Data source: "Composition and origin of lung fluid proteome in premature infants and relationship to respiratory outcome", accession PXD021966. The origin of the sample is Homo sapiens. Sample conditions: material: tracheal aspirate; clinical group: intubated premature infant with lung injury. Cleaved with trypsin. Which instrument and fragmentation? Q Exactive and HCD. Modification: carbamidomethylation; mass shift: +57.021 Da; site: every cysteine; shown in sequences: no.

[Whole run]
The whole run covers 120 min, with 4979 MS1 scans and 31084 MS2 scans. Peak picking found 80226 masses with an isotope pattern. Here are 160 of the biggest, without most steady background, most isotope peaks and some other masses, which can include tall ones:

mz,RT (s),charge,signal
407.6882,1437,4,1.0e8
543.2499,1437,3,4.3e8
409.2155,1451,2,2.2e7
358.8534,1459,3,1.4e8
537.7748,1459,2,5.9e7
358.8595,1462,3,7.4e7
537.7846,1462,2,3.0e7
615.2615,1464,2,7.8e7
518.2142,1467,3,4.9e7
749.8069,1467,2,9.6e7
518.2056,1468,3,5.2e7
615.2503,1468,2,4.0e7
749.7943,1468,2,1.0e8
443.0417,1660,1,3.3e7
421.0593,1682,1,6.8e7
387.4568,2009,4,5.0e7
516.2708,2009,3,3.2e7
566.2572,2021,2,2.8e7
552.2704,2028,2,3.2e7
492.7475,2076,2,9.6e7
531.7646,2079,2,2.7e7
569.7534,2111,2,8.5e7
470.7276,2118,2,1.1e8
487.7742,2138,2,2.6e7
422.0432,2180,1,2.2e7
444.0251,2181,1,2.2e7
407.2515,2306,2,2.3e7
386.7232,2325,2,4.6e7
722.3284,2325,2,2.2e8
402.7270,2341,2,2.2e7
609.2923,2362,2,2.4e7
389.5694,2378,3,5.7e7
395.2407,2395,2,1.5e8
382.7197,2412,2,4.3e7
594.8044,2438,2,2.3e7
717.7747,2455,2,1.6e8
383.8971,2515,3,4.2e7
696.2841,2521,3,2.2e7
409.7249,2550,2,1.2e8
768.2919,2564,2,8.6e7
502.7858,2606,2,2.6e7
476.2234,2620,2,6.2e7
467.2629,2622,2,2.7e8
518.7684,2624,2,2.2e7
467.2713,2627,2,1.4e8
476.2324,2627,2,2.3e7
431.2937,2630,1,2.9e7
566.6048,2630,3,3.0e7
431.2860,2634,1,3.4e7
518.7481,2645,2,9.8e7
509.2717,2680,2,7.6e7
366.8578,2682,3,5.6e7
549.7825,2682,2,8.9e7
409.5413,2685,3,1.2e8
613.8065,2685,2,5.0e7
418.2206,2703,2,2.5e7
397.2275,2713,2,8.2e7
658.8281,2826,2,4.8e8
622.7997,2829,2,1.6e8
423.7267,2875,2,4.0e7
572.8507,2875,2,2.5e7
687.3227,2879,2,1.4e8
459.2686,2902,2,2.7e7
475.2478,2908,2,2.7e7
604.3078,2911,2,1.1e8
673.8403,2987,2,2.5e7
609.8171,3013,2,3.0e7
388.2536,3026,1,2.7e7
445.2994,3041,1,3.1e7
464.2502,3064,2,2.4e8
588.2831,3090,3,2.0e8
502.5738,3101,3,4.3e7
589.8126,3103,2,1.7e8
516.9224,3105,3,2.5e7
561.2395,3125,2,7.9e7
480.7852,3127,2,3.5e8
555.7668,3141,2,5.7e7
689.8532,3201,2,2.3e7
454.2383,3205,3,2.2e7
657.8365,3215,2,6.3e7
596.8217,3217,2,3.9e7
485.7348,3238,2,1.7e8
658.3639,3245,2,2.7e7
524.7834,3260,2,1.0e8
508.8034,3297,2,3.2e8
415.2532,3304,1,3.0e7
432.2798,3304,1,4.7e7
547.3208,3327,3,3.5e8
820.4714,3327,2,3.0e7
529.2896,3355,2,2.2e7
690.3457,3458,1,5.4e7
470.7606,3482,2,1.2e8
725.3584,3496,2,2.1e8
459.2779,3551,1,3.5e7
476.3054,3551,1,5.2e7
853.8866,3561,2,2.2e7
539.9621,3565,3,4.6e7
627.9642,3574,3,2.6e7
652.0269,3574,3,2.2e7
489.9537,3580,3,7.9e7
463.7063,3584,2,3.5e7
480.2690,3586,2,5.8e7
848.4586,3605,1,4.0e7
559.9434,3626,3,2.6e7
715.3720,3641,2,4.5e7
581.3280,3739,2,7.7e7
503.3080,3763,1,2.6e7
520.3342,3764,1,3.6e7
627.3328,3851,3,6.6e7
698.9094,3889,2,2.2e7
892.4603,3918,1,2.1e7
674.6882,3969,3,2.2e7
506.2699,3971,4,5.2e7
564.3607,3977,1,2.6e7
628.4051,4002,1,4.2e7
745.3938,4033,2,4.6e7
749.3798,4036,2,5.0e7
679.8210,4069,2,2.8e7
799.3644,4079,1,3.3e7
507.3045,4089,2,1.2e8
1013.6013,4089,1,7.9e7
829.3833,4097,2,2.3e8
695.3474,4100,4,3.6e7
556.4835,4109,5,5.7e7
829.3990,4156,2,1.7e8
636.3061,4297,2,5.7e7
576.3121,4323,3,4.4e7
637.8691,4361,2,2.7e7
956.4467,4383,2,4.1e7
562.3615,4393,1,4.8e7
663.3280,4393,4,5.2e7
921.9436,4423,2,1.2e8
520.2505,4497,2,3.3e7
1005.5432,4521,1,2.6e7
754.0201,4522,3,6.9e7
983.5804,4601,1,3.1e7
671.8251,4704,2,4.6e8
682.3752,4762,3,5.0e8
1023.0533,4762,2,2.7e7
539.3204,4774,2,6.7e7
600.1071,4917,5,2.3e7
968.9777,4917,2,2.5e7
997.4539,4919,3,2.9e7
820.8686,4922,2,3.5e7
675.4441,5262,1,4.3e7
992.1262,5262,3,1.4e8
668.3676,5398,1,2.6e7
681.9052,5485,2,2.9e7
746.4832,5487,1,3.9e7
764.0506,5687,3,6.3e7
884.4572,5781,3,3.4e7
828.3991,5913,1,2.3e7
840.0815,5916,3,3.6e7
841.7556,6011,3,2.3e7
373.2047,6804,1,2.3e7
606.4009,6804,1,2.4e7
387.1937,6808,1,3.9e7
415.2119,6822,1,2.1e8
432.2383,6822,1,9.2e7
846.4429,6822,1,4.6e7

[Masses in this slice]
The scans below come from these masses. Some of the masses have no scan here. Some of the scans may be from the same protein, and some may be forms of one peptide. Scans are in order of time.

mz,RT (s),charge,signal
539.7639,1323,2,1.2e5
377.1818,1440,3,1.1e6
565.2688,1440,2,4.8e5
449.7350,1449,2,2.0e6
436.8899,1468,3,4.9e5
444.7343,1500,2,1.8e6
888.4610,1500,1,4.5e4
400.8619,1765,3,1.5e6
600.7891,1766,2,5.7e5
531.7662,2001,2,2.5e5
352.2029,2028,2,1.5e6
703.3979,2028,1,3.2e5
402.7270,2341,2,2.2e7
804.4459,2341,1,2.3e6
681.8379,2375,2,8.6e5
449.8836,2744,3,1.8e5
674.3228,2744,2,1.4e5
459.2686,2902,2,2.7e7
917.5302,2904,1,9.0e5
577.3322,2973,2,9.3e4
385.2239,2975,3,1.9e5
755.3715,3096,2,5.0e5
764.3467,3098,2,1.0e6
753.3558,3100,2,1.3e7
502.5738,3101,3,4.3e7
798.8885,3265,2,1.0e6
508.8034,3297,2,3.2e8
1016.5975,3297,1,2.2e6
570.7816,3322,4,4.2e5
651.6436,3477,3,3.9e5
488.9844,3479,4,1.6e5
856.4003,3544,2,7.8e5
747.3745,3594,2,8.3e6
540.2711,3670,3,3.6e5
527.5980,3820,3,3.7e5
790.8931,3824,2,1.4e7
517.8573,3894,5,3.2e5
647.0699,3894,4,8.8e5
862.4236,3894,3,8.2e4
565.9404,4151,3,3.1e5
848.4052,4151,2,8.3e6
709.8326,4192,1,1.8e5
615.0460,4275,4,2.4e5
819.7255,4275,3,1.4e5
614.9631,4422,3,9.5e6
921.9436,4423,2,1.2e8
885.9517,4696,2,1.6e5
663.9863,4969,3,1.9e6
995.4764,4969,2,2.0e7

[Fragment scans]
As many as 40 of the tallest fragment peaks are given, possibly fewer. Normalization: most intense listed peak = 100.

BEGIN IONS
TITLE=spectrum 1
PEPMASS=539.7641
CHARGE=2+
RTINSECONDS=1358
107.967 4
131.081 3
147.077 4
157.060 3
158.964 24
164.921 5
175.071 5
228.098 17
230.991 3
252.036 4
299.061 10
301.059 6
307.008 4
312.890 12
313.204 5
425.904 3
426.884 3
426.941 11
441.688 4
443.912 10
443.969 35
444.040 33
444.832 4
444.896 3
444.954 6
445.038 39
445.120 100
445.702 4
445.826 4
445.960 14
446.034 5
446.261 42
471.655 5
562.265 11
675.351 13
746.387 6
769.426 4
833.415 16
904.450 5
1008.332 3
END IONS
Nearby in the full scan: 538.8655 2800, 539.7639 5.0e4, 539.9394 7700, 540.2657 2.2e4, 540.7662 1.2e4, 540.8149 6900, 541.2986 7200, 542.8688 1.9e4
Putative peptide: SSASAIM[Oxidation]GNPK
ID confidence: 0.95
Marked peaks:
228.098 b3-18
833.415 y8
675.351 y6
562.265 y5
746.387 y7
175.071 b2
904.450 y9
147.077 a2
157.060 b2-18

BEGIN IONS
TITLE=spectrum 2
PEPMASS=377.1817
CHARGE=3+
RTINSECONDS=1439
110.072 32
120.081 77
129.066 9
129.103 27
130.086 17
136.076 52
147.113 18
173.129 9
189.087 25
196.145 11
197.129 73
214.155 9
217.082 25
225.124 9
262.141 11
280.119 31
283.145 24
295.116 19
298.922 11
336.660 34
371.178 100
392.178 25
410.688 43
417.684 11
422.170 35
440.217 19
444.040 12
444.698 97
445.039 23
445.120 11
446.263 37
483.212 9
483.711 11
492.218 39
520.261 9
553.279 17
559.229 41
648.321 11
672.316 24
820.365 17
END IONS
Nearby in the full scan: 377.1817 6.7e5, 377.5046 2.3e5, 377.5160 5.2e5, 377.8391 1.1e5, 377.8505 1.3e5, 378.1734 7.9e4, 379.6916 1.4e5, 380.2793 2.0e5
Putative peptide: QLSELHCDK
ID confidence: 0.99
Marked peaks:
371.178 p-18(3+)
444.698 y7(2+)
559.229 y4
492.218 b8(2+)
422.170 y3
336.660 y5(2+)
110.072 H immonium
280.119 y4(2+)
129.103 y1-18
189.087 SE-28 internal
392.178 y6-18(2+)
217.082 SE internal
672.316 y5
440.217 b4-18
147.113 y1
130.086 y1-17
483.711 b8-18(2+) M+1
262.141 y2
214.155 a2
483.212 b8-18(2+)
225.124 b2-17

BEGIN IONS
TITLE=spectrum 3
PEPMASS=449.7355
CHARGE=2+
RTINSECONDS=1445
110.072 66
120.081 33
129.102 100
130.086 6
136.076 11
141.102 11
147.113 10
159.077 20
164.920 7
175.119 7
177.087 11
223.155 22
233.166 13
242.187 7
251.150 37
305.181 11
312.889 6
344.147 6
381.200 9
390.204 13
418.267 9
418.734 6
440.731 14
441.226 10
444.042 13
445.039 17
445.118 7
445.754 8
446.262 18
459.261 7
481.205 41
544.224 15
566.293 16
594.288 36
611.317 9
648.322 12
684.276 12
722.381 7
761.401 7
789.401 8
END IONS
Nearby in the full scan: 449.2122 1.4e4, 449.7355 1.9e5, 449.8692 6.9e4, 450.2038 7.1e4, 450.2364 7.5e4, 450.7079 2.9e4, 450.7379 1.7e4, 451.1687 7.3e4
Putative peptide: HLDDLKGT
ID confidence: 0.99
Marked peaks:
110.072 H immonium
481.205 b4
251.150 b2
594.288 b5
223.155 a2
159.077 y2-18
566.293 a5
440.731 p-18(2+)
390.204 b7(2+)
648.322 y6
177.087 y2
305.181 y3
441.226 p-17(2+)
381.200 y7(2+)
418.267 y4
242.187 LK internal
722.381 b6
761.401 y7
344.147 LDD internal

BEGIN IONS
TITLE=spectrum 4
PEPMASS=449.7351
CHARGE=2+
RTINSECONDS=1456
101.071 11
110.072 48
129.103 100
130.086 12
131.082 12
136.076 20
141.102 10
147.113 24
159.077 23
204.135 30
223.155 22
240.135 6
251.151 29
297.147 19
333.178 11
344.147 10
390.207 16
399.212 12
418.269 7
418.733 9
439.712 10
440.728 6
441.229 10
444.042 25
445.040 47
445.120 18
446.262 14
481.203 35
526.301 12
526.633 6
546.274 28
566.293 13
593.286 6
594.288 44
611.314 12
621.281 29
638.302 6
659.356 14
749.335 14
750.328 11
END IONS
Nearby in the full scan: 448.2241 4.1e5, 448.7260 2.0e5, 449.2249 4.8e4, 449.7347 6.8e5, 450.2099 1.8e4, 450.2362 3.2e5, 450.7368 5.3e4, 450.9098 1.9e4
Same precursor as scan 3 and at about the same time. The peaks in common include that scan's b2, b4, b5, b7(2+) and y4.
Putative peptide: HLDDLKGT
ID confidence: 0.95
Marked peaks:
110.072 H immonium
594.288 b5
481.203 b4
251.151 b2
159.077 y2-18
223.155 a2
390.207 b7(2+)
566.293 a5
344.147 LDD internal
441.229 p-17(2+)
418.269 y4
440.728 p-18(2+)

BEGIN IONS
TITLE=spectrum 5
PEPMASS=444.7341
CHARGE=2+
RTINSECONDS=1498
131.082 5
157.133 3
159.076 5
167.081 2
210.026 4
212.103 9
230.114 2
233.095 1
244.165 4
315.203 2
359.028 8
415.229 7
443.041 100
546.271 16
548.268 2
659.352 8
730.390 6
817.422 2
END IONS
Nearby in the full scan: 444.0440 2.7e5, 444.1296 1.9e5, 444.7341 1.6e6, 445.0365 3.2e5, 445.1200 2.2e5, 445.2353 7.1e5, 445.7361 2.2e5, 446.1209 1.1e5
Putative peptide: ASAIMGNPK
ID confidence: 0.99
Marked peaks:
546.271 y5
212.103 b3-18
659.352 y6
415.229 y4
730.390 y7
159.076 b2
131.082 a2
244.165 y2
230.114 b3
817.422 y8

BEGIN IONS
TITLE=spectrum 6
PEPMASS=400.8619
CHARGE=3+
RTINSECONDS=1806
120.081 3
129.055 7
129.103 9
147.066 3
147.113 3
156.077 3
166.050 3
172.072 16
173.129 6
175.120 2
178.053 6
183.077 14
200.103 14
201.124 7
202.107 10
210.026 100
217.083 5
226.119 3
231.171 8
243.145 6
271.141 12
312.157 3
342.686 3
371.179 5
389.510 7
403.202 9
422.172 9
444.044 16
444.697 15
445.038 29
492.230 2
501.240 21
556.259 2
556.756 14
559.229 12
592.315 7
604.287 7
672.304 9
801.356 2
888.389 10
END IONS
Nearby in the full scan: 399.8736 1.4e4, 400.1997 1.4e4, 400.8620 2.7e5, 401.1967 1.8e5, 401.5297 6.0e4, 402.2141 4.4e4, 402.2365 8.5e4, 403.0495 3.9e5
Compared with scan 2, this peptide measures about 71.04 Da heavier. The peaks in common include scan 2's y1, y3, y4 and y7(2+).
Putative peptide: AQLSELHCDK
ID confidence: 0.99
Marked peaks:
501.240 y8(2+)
444.697 y7(2+)
200.103 b2
183.077 b2-17
556.756 y9-17(2+)
559.229 y4
888.389 y7
129.103 y1-18
422.172 y3
147.113 y1
492.230 y8-18(2+)
556.259 y9-18(2+)
801.356 y6

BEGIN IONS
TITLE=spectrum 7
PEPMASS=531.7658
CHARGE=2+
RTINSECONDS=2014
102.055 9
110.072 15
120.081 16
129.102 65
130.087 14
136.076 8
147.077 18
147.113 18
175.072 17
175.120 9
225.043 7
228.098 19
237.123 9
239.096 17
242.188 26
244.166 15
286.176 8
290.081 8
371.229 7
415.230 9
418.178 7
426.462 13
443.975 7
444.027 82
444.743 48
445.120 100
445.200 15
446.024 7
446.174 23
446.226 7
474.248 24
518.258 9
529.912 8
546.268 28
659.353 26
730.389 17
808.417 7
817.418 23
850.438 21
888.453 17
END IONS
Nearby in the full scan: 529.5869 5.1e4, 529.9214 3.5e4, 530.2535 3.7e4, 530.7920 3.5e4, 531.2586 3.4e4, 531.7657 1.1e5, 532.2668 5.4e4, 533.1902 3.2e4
Relative to scan 1, this peptide measures about 16.00 Da lighter. The peaks in common include scan 1's b2. Shifted by that mass: scan 1's y5 to 546.268, y6 to 659.353, y7 to 730.389, y8 to 817.418, y9 to 888.453.
Putative peptide: SSASAIMGNPK
ID confidence: 0.99
Marked peaks:
129.102 y1-18
546.268 y5
659.353 y6
817.418 y8
228.098 b3-18
147.077 a2
147.113 y1
175.072 b2
730.389 y7
888.453 y9
244.166 y2
130.087 y1-17
415.230 y4

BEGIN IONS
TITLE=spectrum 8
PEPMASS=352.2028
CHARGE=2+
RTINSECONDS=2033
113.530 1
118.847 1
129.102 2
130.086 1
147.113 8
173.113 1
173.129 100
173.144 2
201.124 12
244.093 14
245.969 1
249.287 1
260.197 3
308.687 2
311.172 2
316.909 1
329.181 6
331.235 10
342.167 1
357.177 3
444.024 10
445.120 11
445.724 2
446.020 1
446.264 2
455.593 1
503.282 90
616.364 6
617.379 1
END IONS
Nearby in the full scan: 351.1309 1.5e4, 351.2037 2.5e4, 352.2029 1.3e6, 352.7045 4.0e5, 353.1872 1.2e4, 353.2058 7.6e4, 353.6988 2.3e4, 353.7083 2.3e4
Putative peptide: SLGDAIK
ID confidence: 0.99
Marked peaks:
173.129 a2
503.282 y5
244.093 GDA internal
201.124 b2
331.235 y3
147.113 y1
616.364 y6
260.197 y2
357.177 LGDA internal
308.687 y6(2+)
129.102 y1-18
446.264 y4
130.086 y1-17

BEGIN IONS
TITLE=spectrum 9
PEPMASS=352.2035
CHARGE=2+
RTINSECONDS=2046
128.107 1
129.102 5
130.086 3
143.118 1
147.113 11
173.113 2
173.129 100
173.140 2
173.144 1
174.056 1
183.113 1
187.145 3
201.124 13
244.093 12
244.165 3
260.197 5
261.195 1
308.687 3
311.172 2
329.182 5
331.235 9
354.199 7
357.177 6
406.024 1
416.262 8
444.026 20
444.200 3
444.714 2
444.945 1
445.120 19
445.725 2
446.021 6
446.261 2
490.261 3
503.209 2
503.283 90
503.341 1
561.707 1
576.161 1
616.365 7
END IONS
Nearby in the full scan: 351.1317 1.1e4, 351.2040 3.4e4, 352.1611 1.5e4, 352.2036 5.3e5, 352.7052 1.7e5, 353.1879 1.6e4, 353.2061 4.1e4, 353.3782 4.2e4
The same precursor as scan 8 and at about the same time. Recurring here: that scan's b2, y1, y2, y3, y4, y5, y6 and y6(2+).
Putative peptide: SLGDAIK
ID confidence: 0.99
Marked peaks:
173.129 a2
503.283 y5
201.124 b2
244.093 GDA internal
147.113 y1
331.235 y3
616.365 y6
357.177 LGDA internal
129.102 y1-18
260.197 y2
130.086 y1-17
308.687 y6(2+)
446.261 y4
183.113 b2-18

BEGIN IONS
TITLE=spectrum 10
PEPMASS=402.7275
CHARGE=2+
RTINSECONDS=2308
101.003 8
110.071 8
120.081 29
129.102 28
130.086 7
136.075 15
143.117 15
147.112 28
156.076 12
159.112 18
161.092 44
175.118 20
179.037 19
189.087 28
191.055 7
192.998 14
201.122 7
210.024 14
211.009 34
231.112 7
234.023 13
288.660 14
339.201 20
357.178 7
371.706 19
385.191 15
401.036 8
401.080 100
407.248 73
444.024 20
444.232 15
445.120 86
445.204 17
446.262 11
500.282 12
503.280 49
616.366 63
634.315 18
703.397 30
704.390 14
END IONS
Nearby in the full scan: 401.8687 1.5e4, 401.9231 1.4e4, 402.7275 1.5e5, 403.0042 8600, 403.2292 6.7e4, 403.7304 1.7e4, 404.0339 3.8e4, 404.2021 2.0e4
Compared with scan 9, the neutral mass is about 101.05 Da heavier. Shared peaks include that scan's y1, y4, y5 and y6.
Putative peptide: TSLGDAIK
ID confidence: 0.99
Marked peaks:
616.366 y6
503.280 y5
161.092 a2
703.397 y7
129.102 y1-18
189.087 b2
147.112 y1
446.262 y4
130.086 y1-17
357.178 LGDA internal

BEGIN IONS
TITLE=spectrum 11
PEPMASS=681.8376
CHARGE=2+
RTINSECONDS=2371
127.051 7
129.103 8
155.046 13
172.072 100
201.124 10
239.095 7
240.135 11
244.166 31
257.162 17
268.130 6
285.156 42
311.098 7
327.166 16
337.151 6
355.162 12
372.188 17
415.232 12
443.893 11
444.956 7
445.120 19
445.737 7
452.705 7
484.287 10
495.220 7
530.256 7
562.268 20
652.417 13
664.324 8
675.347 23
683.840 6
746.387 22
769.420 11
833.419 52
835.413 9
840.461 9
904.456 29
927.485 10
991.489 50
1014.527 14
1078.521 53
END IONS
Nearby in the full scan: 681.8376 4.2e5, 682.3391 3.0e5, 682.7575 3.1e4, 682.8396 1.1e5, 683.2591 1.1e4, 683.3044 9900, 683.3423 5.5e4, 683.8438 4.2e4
Compared with scan 1, this peptide measures about 284.15 Da heavier. Shared peaks include scan 1's y5, y6, y7, y8 and y9.
Putative peptide: GNLSSASAIM[Oxidation]GNPK
ID confidence: 0.99
Marked peaks:
172.072 b2
1078.521 y11
833.419 y8
991.489 y10
285.156 b3
244.166 y2
904.456 y9
675.347 y6
746.387 y7
562.268 y5
257.162 a3
372.188 b4
1014.527 y11-64
155.046 b2-17
415.232 y4
355.162 b4-17
769.420 y8-64
201.124 LS internal
927.485 y10-64
840.461 y9-64
129.103 y1-18
530.256 b6
268.130 b3-17

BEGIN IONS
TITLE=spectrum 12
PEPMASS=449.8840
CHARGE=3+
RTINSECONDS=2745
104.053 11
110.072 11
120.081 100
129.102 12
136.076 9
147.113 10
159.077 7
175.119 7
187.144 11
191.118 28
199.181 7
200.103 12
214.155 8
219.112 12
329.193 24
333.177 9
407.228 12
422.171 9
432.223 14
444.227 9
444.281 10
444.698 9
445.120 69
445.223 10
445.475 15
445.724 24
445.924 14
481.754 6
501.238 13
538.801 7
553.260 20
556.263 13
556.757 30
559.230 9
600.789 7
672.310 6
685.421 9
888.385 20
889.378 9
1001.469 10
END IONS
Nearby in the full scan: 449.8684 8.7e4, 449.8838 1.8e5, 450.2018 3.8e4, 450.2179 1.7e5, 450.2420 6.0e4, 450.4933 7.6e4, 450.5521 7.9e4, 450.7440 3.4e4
Compared with scan 6, this peptide measures about 147.07 Da heavier. Shared peaks include that scan's y1, y3, y4, y7, y7(2+) and y8(2+).
Putative peptide: FAQLSELHCDK
ID confidence: 0.99
Marked peaks:
120.081 F immonium
556.757 y9-17(2+)
191.118 a2
888.385 y7
556.263 y9-18(2+)
501.238 y8(2+)
200.103 AQ internal
219.112 b2
129.102 y1-18
110.072 H immonium
1001.469 y8
147.113 y1
559.230 y4
422.171 y3
444.698 y7(2+)
600.789 y10(2+)
672.310 y5

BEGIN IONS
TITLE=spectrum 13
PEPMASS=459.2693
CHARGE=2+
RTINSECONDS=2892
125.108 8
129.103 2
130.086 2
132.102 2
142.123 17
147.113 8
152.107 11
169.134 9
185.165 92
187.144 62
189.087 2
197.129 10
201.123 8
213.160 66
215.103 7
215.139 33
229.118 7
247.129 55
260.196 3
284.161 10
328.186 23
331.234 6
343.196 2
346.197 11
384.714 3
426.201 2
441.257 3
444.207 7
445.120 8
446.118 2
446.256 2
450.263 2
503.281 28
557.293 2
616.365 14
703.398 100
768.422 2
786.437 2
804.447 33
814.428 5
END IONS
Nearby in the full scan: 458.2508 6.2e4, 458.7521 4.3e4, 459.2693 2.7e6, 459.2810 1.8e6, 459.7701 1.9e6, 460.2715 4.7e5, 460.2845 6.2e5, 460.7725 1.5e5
Against scan 10, the neutral mass is about 113.08 Da heavier. The peaks in common include that scan's y1, y4, y5, y6 and y7.
Putative peptide: LTSLGDAIK
ID confidence: 0.99
Marked peaks:
703.398 y7
187.144 a2
804.447 y8
215.139 b2
503.281 y5
616.365 y6
284.161 b3-18
197.129 b2-18
201.123 SL internal
147.113 y1
331.234 y3
260.196 y2
450.263 p-18(2+)
129.103 y1-18
786.437 y8-18
130.086 y1-17
189.087 TS internal
446.256 y4
343.196 y7-18(2+)

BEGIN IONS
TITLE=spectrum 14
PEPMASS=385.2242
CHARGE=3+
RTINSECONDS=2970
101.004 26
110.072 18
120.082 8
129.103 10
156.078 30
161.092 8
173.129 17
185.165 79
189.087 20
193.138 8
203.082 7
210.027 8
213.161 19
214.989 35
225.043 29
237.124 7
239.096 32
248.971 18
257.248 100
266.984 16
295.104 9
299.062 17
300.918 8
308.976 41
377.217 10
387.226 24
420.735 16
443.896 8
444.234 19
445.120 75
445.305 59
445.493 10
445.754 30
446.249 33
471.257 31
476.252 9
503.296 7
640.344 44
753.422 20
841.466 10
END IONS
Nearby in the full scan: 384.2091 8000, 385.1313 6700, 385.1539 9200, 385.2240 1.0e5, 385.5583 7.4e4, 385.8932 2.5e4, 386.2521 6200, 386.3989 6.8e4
Putative peptide: VLTSLGDAIKH
ID confidence: 0.99
Marked peaks:
185.165 a2
640.344 y6
471.257 y9(2+)
156.078 y1
753.422 y7
213.161 b2
110.072 H immonium
420.735 y8(2+)
377.217 y7(2+)

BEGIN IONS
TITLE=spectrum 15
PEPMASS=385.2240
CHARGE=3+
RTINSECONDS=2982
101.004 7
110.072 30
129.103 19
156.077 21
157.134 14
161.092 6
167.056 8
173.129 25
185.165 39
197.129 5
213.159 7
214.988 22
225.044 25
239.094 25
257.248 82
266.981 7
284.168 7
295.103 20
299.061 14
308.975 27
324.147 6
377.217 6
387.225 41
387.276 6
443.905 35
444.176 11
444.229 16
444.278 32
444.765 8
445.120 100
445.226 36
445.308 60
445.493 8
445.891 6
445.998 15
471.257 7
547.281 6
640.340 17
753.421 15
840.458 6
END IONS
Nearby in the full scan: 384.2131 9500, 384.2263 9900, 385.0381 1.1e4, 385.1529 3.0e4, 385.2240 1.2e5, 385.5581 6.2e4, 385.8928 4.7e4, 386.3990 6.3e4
The same precursor as scan 14 and at about the same time. Shared peaks include that scan's b2, y1, y6, y7, y7(2+) and y9(2+).
Putative peptide: VLTSLGDAIKH
ID confidence: 0.90
Marked peaks:
185.165 a2
110.072 H immonium
156.077 y1
640.340 y6
753.421 y7
471.257 y9(2+)
284.168 y2
213.159 b2
840.458 y8
377.217 y7(2+)

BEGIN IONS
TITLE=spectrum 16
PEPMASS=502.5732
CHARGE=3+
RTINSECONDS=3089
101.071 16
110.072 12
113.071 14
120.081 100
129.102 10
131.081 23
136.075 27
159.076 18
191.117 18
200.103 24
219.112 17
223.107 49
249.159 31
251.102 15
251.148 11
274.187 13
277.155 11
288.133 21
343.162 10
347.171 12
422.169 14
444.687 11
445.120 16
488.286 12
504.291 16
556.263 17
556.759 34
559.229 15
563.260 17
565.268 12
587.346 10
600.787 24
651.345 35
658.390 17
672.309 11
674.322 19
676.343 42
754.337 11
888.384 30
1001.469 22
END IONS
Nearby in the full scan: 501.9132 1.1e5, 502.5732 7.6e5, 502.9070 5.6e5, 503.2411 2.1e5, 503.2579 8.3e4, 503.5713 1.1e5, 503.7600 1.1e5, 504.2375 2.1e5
Against scan 12, this peptide measures about 158.07 Da heavier. Recurring here: scan 12's y3, y4, y5, y7, y8 and y10(2+).
Putative peptide: GTFAQLSELHCDK
ID confidence: 0.99
Marked peaks:
120.081 F immonium
556.759 y9-17(2+)
888.384 y7
600.787 y10(2+)
200.103 AQ internal
131.081 a2
1001.469 y8
288.133 b3-18
674.322 y11(2+)
159.076 b2
191.117 FA-28 internal
219.112 FA internal
556.263 y9-18(2+)
101.071 Q immonium
559.229 y4
422.169 y3
110.072 H immonium
347.171 FAQ internal
565.268 y9(2+)
251.148 LH internal
672.309 y5
129.102 y1-18

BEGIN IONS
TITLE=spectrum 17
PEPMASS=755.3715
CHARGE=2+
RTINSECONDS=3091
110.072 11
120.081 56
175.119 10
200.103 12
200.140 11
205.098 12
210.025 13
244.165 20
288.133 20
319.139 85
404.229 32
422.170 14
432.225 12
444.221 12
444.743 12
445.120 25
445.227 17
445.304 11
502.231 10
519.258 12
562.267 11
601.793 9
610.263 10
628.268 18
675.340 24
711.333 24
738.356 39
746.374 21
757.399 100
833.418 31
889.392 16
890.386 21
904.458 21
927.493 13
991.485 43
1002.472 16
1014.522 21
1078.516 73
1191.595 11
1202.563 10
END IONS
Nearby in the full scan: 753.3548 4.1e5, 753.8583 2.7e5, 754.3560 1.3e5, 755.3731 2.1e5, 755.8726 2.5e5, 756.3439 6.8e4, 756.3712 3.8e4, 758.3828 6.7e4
Relative to scan 11, this peptide measures about 147.07 Da heavier. Recurring here: scan 11's y2, y5, y6, y7, y8, y9, y10 and y11. Shifted by that mass: that scan's b2 to 319.139 (b3 here), b3 to 432.225 (b4 here), b4 to 519.258 (b5 here).
Putative peptide: FGNLSSASAIM[Oxidation]GNPK
ID confidence: 0.99
Marked peaks:
319.139 b3
1078.516 y11
120.081 F immonium
991.485 y10
404.229 a4
833.418 y8
675.340 y6
746.374 y7
904.458 y9
1014.522 y11-64
244.165 y2
927.493 y10-64
519.258 b5
205.098 b2
432.225 b4
444.221 y9-17(2+)
562.267 y5
1191.595 y12
502.231 b5-17

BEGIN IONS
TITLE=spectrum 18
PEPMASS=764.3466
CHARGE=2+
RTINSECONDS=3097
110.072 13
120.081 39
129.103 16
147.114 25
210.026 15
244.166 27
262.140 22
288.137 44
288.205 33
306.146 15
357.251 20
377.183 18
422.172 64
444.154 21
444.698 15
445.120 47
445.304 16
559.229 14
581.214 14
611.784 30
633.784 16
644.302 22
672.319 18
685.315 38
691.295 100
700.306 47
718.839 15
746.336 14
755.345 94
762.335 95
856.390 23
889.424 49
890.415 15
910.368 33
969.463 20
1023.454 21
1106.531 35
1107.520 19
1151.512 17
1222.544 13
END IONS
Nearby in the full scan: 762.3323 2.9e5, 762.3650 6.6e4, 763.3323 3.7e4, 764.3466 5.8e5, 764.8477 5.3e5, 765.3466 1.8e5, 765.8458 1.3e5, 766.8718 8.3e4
Against scan 16, this peptide measures about 21.98 Da heavier. The peaks in common include that scan's y3, y4 and y5. Moved by the same mass, divided by the ion's charge: that scan's y7 to 910.368, y8 to 1023.454, y10(2+) to 611.784, y11(2+) to 685.315.
Putative peptide: GTFAQLSELHCDK plus a sodium ion in place of a proton (+21.982 Da), site not determined
ID confidence: 0.90
Marked peaks:
691.295 b12(2+)
755.345 p-18(2+)
422.172 y3
288.137 b3-18
120.081 F immonium
685.315 y11(2+)
1106.531 b10
910.368 y7
611.784 y10(2+)
147.114 y1
856.390 b8
262.140 y2
1023.454 y8
969.463 b9
377.183 b4
672.319 y5
1151.512 y9
633.784 b11(2+)
129.103 y1-18
306.146 b3
559.229 y4
1222.544 y10
110.072 H immonium

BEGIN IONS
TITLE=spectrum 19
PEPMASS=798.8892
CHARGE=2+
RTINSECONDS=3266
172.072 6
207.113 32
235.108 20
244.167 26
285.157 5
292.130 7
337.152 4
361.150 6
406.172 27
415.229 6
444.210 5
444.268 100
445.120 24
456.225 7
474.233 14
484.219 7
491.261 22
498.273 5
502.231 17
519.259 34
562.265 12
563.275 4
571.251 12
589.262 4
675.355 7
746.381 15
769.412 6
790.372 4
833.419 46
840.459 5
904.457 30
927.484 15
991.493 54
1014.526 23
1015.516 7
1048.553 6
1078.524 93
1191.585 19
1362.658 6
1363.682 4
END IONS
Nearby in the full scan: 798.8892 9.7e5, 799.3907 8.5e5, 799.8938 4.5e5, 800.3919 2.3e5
Relative to scan 17, the neutral mass is about 87.04 Da heavier. The peaks in common include that scan's y5, y6, y7, y8, y9, y10, y11 and y12. Shifted by that mass: scan 17's b2 to 292.130 (b3 here), b3 to 406.172 (b4 here), b4 to 519.259 (b5 here).
Putative peptide: SFGNLSSASAIM[Oxidation]GNPK
ID confidence: 0.99
Marked peaks:
1078.524 y11
991.493 y10
833.419 y8
519.259 b5
207.113 a2
904.457 y9
406.172 b4
244.167 y2
1014.526 y11-64
491.261 a5
235.108 b2
1191.585 y12
502.231 b5-17
746.381 y7
927.484 y10-64
562.265 y5
675.355 y6
292.130 b3
415.229 y4
172.072 GN internal
1362.658 y14
285.157 GNL internal
840.459 y9-64
444.210 y9-17(2+)
589.262 b6-17
790.372 p-17(2+)

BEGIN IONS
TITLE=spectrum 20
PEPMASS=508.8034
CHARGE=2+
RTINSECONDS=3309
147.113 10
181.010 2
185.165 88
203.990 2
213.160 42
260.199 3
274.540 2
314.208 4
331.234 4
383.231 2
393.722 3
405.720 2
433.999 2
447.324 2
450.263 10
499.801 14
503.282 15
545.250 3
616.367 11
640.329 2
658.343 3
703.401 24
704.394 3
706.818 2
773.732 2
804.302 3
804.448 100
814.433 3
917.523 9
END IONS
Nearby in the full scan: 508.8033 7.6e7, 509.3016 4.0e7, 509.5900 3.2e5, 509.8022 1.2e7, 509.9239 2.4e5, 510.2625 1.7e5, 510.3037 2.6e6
Compared with scan 13, this peptide measures about 99.07 Da heavier. Recurring here: that scan's y1, y2, y3, y5, y6, y7 and y8. Moved by the same mass: scan 13's b2 to 314.208 (b3 here).
Putative peptide: VLTSLGDAIK
ID confidence: 0.99
Marked peaks:
804.448 y8
185.165 a2
213.160 b2
703.401 y7
503.282 y5
499.801 p-18(2+)
616.367 y6
450.263 y9-18(2+)
147.113 y1
331.234 y3
314.208 b3
393.722 y8-18(2+)
260.199 y2
383.231 b4-18

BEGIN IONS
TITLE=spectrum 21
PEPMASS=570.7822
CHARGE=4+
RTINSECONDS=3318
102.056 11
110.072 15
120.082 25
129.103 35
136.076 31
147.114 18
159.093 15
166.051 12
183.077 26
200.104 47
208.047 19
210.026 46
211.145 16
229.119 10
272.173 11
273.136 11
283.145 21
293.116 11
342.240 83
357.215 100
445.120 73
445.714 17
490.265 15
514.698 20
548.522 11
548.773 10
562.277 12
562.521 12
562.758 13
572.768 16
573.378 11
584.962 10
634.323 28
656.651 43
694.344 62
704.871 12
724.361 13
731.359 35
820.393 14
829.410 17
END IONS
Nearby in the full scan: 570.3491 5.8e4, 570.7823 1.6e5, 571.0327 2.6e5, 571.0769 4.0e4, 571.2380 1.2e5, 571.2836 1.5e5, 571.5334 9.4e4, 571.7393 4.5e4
Putative peptide: AQLSELHCDKLHVDPENFK
ID confidence: 0.60
Marked peaks:
357.215 DKL internal
694.344 y17(3+)
200.104 b2
656.651 y16(3+)
129.103 y1-18
634.323 y5
183.077 b2-17
120.082 F immonium
147.114 y1
110.072 H immonium
102.056 E immonium

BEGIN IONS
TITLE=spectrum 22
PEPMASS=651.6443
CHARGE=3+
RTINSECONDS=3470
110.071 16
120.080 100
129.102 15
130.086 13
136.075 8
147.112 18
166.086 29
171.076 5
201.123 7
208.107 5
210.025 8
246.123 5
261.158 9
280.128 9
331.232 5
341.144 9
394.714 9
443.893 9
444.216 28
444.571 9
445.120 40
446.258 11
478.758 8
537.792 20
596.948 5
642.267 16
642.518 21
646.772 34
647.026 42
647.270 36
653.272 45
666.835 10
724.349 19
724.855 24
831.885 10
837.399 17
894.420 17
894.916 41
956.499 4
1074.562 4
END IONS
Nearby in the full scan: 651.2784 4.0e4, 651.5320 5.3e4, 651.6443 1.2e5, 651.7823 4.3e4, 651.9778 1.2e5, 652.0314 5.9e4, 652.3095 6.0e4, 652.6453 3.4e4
Putative peptide: LSELHCDKLHVDPENF
ID confidence: 0.80
Marked peaks:
120.080 F immonium
166.086 y1
724.855 b12(2+) M+1
724.349 b12(2+)
894.420 b15(2+)
837.399 b14(2+)
110.071 H immonium
666.835 b11(2+)
280.128 y2
341.144 PEN internal
201.123 b2

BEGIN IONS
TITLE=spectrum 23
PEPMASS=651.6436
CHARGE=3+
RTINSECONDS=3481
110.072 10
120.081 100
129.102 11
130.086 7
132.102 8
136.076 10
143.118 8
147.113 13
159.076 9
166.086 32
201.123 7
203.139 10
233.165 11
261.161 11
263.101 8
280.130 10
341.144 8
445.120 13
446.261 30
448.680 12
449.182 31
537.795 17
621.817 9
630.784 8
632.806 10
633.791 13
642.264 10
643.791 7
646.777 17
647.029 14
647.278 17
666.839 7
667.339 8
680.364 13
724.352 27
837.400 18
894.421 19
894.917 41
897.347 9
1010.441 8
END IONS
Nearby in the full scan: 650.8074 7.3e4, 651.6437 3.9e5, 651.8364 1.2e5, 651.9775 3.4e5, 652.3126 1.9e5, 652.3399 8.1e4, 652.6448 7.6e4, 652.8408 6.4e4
Putative peptide: LSELHCDKLHVDPENF
ID confidence: 0.85
Marked peaks:
120.081 F immonium
166.086 y1
724.352 b12(2+)
894.421 b15(2+)
837.400 b14(2+)
110.072 H immonium
280.130 y2
263.101 y2-17
341.144 PEN internal
667.339 b11(2+) M+1
666.839 b11(2+)
201.123 b2

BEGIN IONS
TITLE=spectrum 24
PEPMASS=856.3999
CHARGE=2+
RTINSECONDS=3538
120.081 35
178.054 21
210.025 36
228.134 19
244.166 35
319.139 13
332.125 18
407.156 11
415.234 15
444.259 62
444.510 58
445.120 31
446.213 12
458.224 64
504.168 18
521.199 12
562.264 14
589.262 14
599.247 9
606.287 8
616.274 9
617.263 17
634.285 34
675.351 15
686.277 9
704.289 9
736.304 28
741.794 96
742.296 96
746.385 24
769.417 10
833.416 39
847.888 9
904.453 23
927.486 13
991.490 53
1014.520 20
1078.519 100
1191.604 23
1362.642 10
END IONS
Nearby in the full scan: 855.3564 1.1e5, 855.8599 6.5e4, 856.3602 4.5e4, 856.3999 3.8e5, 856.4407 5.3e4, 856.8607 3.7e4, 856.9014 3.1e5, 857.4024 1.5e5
Against scan 19, the neutral mass is about 115.02 Da heavier. Recurring here: scan 19's y5, y6, y7, y8, y9, y10, y11 and y12. Moved by the same mass: that scan's b3 to 407.156 (b4 here), b4 to 521.199 (b5 here), b5 to 634.285 (b6 here).
Putative peptide: DSFGNLSSASAIM[Oxidation]GNPK
ID confidence: 0.99
Marked peaks:
1078.519 y11
991.490 y10
833.416 y8
244.166 y2
120.081 F immonium
634.285 b6
746.385 y7
1191.604 y12
904.453 y9
1014.520 y11-64
228.134 NL internal
504.168 b5-17
332.125 b3-18
617.263 b6-17
415.234 y4
675.351 y6
562.264 y5
319.139 FGN internal
927.486 y10-64
521.199 b5
407.156 b4
769.417 y8-64
704.289 b7-17
847.888 p-17(2+)
616.274 b6-18
606.287 a6

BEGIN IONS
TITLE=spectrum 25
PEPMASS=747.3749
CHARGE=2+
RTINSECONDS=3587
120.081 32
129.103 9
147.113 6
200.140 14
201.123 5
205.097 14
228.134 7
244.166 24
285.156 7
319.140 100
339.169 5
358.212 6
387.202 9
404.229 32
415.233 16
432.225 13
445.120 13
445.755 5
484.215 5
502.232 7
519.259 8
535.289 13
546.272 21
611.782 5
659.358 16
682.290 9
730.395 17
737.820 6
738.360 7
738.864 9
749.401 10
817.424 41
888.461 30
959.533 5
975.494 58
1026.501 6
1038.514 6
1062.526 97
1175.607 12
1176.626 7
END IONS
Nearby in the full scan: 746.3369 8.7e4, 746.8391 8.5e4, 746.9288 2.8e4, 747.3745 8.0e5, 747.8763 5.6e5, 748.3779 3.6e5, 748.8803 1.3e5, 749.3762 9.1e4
Against scan 17, the neutral mass is about 15.99 Da lighter. The peaks in common include that scan's b2, b3, b4, b5 and y2. Moved by the same mass: that scan's y5 to 546.272, y6 to 659.358, y7 to 730.395, y8 to 817.424, y9 to 888.461.
Putative peptide: FGNLSSASAIMGNPK
ID confidence: 0.99
Marked peaks:
319.140 b3
1062.526 y11
975.494 y10
817.424 y8
404.229 a4
120.081 F immonium
888.461 y9
244.166 y2
546.272 y5
730.395 y7
415.233 y4
659.358 y6
200.140 NL-28 internal
205.097 b2
432.225 b4
1175.607 y12
129.103 y1-18
738.864 p-17(2+)
519.259 b5
285.156 GNL internal
228.134 NL internal
502.232 b5-17
358.212 y3
147.113 y1
201.123 LS internal

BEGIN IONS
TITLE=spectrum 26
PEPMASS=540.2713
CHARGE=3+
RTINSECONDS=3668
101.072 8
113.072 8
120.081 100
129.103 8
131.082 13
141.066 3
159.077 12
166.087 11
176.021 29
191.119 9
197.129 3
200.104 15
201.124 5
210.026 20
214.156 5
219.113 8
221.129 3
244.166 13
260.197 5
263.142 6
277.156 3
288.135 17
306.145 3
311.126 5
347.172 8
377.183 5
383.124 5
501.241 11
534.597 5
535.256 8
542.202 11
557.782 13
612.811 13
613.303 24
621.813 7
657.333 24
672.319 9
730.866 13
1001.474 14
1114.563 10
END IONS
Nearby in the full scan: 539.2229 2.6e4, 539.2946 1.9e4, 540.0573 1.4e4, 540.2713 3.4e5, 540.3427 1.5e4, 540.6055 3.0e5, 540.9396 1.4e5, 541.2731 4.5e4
Relative to scan 16, this peptide measures about 113.09 Da heavier. The peaks in common include that scan's b2. Shifted by that mass, divided by the ion's charge: that scan's y3 to 535.256 (y4 here), y4 to 672.319 (y5 here), y7 to 1001.474 (y8 here), y8 to 1114.563 (y9 here), y9(2+) to 621.813 (y10(2+) here).
Putative peptide: GTFAQLSELHCDKL
ID confidence: 0.99
Marked peaks:
120.081 F immonium
657.333 y11(2+)
613.303 y10-17(2+)
288.135 b3-18
200.104 AQ internal
1001.474 y8
612.811 y10-18(2+)
557.782 y9(2+)
131.082 a2
730.866 y12(2+)
159.077 b2
501.241 y8(2+)
1114.563 y9
191.119 FA-28 internal
672.319 y5
101.072 Q immonium
535.256 y4
219.113 FA internal
347.172 FAQ internal
621.813 y10(2+)
260.197 y2
377.183 b4
534.597 p-17(3+)
201.124 LS internal
306.145 b3
141.066 b2-18

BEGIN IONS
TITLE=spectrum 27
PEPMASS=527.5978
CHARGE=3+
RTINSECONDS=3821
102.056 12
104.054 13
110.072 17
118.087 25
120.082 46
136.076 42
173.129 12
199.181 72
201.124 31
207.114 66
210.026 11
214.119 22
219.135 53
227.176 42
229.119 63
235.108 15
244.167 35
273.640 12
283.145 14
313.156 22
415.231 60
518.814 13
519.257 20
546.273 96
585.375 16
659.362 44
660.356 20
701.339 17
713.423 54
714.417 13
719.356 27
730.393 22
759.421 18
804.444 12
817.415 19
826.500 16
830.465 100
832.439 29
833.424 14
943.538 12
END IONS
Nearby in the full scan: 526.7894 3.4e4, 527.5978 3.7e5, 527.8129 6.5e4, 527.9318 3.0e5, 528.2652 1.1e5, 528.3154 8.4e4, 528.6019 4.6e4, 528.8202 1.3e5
Compared with scan 19, the neutral mass is about 15.99 Da lighter. Recurring here: scan 19's b2, b5, y2 and y4. Moved by the same mass: scan 19's y5 to 546.273, y6 to 659.362, y7 to 730.393.
Putative peptide: SFGNLSSASAIMGNPK
ID confidence: 0.99
Marked peaks:
546.273 y5
207.114 a2
415.231 y4
120.082 F immonium
659.362 y6
244.167 y2
730.393 y7
519.257 b5
235.108 b2
104.054 M immonium
273.640 y5(2+)

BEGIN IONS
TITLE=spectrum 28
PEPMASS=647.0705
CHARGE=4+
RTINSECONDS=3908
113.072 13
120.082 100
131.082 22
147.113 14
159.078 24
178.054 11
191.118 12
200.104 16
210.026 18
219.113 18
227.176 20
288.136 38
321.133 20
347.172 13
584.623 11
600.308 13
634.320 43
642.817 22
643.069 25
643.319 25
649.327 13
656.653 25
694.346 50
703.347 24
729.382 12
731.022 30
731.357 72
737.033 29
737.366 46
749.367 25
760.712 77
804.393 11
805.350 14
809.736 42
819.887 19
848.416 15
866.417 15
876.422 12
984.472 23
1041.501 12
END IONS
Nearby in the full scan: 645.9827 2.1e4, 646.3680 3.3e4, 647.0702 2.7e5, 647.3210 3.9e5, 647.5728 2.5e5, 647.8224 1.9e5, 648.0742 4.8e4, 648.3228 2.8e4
Putative peptide: GTFAQLSELHCDKLHVDPENFK
ID confidence: 0.90
Marked peaks:
120.082 F immonium
760.712 y19(3+)
694.346 y17(3+)
737.366 y18(3+) M+1
634.320 y5
809.736 y20(3+)
288.136 b3-18
737.033 y18(3+)
656.653 y16(3+)
643.319 p-17(4+) M+2
643.069 p-17(4+) M+1
159.078 b2
984.472 y16(2+)
642.817 p-17(4+)
131.082 a2
819.887 y13(2+)
219.113 FA internal
200.104 AQ internal
848.416 y7
147.113 y1
600.308 b6-18
347.172 FAQ internal
191.118 FA-28 internal
876.422 y14(2+)
584.623 y14(3+)

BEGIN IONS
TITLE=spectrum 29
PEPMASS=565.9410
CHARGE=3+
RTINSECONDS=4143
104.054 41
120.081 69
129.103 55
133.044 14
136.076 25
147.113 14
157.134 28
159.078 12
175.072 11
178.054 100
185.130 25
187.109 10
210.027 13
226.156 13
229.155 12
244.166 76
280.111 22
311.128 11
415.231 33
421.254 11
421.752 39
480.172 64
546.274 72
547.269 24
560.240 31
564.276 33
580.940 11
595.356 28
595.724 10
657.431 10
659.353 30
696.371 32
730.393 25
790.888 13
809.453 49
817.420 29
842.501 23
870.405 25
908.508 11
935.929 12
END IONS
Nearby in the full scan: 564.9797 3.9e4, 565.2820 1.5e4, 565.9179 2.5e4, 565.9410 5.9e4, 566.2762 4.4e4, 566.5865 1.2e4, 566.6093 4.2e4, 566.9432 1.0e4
Relative to scan 24, the neutral mass is about 15.98 Da lighter. Recurring here: that scan's y2 and y4. Shifted by that mass: scan 24's y5 to 546.274, y6 to 659.353, y7 to 730.393, y8 to 817.420.
Putative peptide: DSFGNLSSASAIMGNPK
ID confidence: 0.99
Marked peaks:
244.166 y2
546.274 y5
120.081 F immonium
129.103 y1-18
104.054 M immonium
415.231 y4
659.353 y6
817.420 y8
730.393 y7
147.113 y1
226.156 y2-18
790.888 y16(2+)
175.072 a2

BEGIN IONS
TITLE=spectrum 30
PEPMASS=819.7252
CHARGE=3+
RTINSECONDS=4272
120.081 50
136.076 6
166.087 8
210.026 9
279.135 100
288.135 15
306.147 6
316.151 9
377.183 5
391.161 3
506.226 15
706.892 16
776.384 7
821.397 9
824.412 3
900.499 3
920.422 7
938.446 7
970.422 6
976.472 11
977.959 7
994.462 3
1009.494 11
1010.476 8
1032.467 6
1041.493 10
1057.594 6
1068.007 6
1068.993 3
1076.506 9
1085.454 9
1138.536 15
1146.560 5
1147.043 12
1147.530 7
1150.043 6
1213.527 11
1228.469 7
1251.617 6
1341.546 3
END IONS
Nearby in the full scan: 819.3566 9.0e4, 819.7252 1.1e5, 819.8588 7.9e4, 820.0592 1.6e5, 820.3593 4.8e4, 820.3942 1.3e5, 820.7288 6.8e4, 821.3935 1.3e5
Relative to scan 26, the neutral mass is about 838.36 Da heavier. Recurring here: scan 26's b3 and b4. Shifted by that mass, divided by the ion's charge: that scan's y8(2+) to 920.422 (y15(2+) here), y11(2+) to 1076.506 (y18(2+) here), y12(2+) to 1150.043 (y19(2+) here).
Putative peptide: GTFAQLSELHCDKLHVDPENF
ID confidence: 0.90
Marked peaks:
120.081 F immonium
288.135 b3-18
506.226 y4
976.472 b17(2+)
1076.506 y18(2+)
166.087 y1
920.422 y15(2+)
1068.007 y18-17(2+)
306.147 b3
1150.043 y19(2+)
377.183 b4
391.161 y3-18

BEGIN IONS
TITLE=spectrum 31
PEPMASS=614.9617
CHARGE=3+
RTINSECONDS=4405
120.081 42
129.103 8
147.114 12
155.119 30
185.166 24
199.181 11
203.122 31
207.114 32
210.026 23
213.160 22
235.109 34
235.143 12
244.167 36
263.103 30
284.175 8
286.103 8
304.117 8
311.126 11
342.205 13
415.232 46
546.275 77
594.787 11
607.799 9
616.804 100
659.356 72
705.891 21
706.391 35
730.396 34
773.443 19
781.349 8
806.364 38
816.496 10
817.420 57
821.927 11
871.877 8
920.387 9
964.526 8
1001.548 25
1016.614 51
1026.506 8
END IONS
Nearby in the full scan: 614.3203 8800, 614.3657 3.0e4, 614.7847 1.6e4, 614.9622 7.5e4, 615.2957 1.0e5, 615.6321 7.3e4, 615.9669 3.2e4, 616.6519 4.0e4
Against scan 29, the neutral mass is about 147.06 Da heavier. Recurring here: that scan's y1, y2, y4, y5, y6, y7 and y8.
Putative peptide: FDSFGNLSSASAIMGNPK
ID confidence: 0.99
Marked peaks:
546.275 y5
659.356 y6
817.420 y8
415.232 y4
120.081 F immonium
244.167 y2
730.396 y7
235.109 a2
263.103 b2
147.114 y1
129.103 y1-18
781.349 b7

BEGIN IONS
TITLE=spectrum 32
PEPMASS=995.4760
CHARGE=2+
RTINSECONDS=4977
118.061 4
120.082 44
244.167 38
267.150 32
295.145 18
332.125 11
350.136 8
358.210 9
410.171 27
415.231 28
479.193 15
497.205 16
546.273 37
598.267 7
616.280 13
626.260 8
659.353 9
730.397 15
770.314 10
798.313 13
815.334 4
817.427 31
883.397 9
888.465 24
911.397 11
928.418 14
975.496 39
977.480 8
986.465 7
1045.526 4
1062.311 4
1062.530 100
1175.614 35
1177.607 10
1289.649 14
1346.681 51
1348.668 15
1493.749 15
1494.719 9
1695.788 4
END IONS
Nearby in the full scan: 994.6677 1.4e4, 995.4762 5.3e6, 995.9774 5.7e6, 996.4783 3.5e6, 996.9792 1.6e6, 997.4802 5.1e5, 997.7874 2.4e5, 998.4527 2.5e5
Against scan 31, this peptide measures about 147.07 Da heavier. Recurring here: that scan's y2, y4, y5, y6, y7 and y8. Moved by the same mass: scan 31's b2 to 410.171 (b3 here), b7 to 928.418 (b8 here).
Putative peptide: FFDSFGNLSSASAIMGNPK
ID confidence: 0.99
Marked peaks:
1062.530 y11
1346.681 y14
120.082 F immonium
975.496 y10
244.167 y2
546.273 y5
1175.614 y12
267.150 a2
817.427 y8
415.231 y4
410.171 b3
888.465 y9
295.145 b2
497.205 b4
479.193 b4-18
1493.749 y15
730.397 y7
1289.649 y13
928.418 b8
798.313 b7-17
332.125 FDS-18 internal
911.397 b8-17
659.353 y6
358.210 y3
350.136 FDS internal
626.260 b5-18
986.465 p-18(2+)
815.334 b7

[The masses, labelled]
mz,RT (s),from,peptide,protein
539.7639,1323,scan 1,SSASAIM[Oxidation]GNPK,HBG2 (or a close relative)
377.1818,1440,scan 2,QLSELHCDK,HBG2 (or a close relative)
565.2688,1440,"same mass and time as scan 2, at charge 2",QLSELHCDK,HBG2 (or a close relative)
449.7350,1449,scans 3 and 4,HLDDLKGT,HBG2 (or a close relative)
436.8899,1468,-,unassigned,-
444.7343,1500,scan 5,ASAIMGNPK,HBG2 (or a close relative)
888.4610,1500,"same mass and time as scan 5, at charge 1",ASAIMGNPK,HBG2 (or a close relative)
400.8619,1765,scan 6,AQLSELHCDK,HBG2 (or a close relative)
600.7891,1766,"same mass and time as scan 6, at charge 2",AQLSELHCDK,HBG2 (or a close relative)
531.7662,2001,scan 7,SSASAIMGNPK,HBG2 (or a close relative)
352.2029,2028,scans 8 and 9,SLGDAIK,HBG2 (or a close relative)
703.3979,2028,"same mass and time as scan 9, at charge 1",SLGDAIK,HBG2 (or a close relative)
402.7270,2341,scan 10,TSLGDAIK,HBG2 (or a close relative)
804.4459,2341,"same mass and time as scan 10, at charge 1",TSLGDAIK,HBG2 (or a close relative)
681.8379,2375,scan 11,GNLSSASAIM[Oxidation]GNPK,HBG2 (or a close relative)
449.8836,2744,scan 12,FAQLSELHCDK,HBG2 (or a close relative)
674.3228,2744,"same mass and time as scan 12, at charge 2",FAQLSELHCDK,HBG2 (or a close relative)
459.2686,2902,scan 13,LTSLGDAIK,HBG2 (or a close relative)
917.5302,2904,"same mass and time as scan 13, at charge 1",LTSLGDAIK,HBG2 (or a close relative)
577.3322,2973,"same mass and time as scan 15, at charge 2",VLTSLGDAIKH,HBG2 (or a close relative)
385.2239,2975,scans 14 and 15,VLTSLGDAIKH,HBG2 (or a close relative)
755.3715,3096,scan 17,FGNLSSASAIM[Oxidation]GNPK,HBG2 (or a close relative)
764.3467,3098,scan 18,"GTFAQLSELHCDK and a sodium ion in place of a proton (+21.982 Da), position not fixed by the fragments",HBG2 (or a close relative)
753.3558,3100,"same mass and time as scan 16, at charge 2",GTFAQLSELHCDK,HBG2 (or a close relative)
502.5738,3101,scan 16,GTFAQLSELHCDK,HBG2 (or a close relative)
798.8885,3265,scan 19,SFGNLSSASAIM[Oxidation]GNPK,HBG2 (or a close relative)
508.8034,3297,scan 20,VLTSLGDAIK,HBG2 (or a close relative)
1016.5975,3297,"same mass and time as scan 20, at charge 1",VLTSLGDAIK,HBG2 (or a close relative)
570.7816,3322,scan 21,AQLSELHCDKLHVDPENFK (uncertain),"HBG2 (or a close relative), if the peptide is right"
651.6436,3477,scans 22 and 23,LSELHCDKLHVDPENF,HBG2 (or a close relative)
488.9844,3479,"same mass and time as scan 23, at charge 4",LSELHCDKLHVDPENF,HBG2 (or a close relative)
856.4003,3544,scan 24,DSFGNLSSASAIM[Oxidation]GNPK,HBG2 (or a close relative)
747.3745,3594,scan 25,FGNLSSASAIMGNPK,HBG2 (or a close relative)
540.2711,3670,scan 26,GTFAQLSELHCDKL,HBG2 (or a close relative)
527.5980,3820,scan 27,SFGNLSSASAIMGNPK,HBG2 (or a close relative)
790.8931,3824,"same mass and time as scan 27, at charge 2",SFGNLSSASAIMGNPK,HBG2 (or a close relative)
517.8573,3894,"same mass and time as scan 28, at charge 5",GTFAQLSELHCDKLHVDPENFK,HBG2 (or a close relative)
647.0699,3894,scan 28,GTFAQLSELHCDKLHVDPENFK,HBG2 (or a close relative)
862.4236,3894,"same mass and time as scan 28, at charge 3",GTFAQLSELHCDKLHVDPENFK,HBG2 (or a close relative)
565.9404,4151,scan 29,DSFGNLSSASAIMGNPK,HBG2 (or a close relative)
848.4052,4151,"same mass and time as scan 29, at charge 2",DSFGNLSSASAIMGNPK,HBG2 (or a close relative)
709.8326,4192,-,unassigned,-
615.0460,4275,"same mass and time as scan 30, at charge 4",GTFAQLSELHCDKLHVDPENF,HBG2 (or a close relative)
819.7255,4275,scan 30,GTFAQLSELHCDKLHVDPENF,HBG2 (or a close relative)
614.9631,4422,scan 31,FDSFGNLSSASAIMGNPK,HBG2 (or a close relative)
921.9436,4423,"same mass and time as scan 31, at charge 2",FDSFGNLSSASAIMGNPK,HBG2 (or a close relative)
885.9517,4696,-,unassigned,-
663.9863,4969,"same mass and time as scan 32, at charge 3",FFDSFGNLSSASAIMGNPK,HBG2 (or a close relative)
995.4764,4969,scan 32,FFDSFGNLSSASAIMGNPK,HBG2 (or a close relative)

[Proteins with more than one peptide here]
- Scans 1, 2, 3, 4, 5, 6, 7, 8, 9, 10, 11, 12, 13, 14, 15, 16, 17, 18, 19, 20, 23, 24, 25, 26, 27, 28, 29, 30, 31 and 32: 22 peptides of Hemoglobin subunit gamma-2 (HBG2, P69892). These scans cover residues 42-60 and 68-105 of its 147 residues. 17 of the peptides could also come from a close relative. Scans 21 and 22 may belong here too.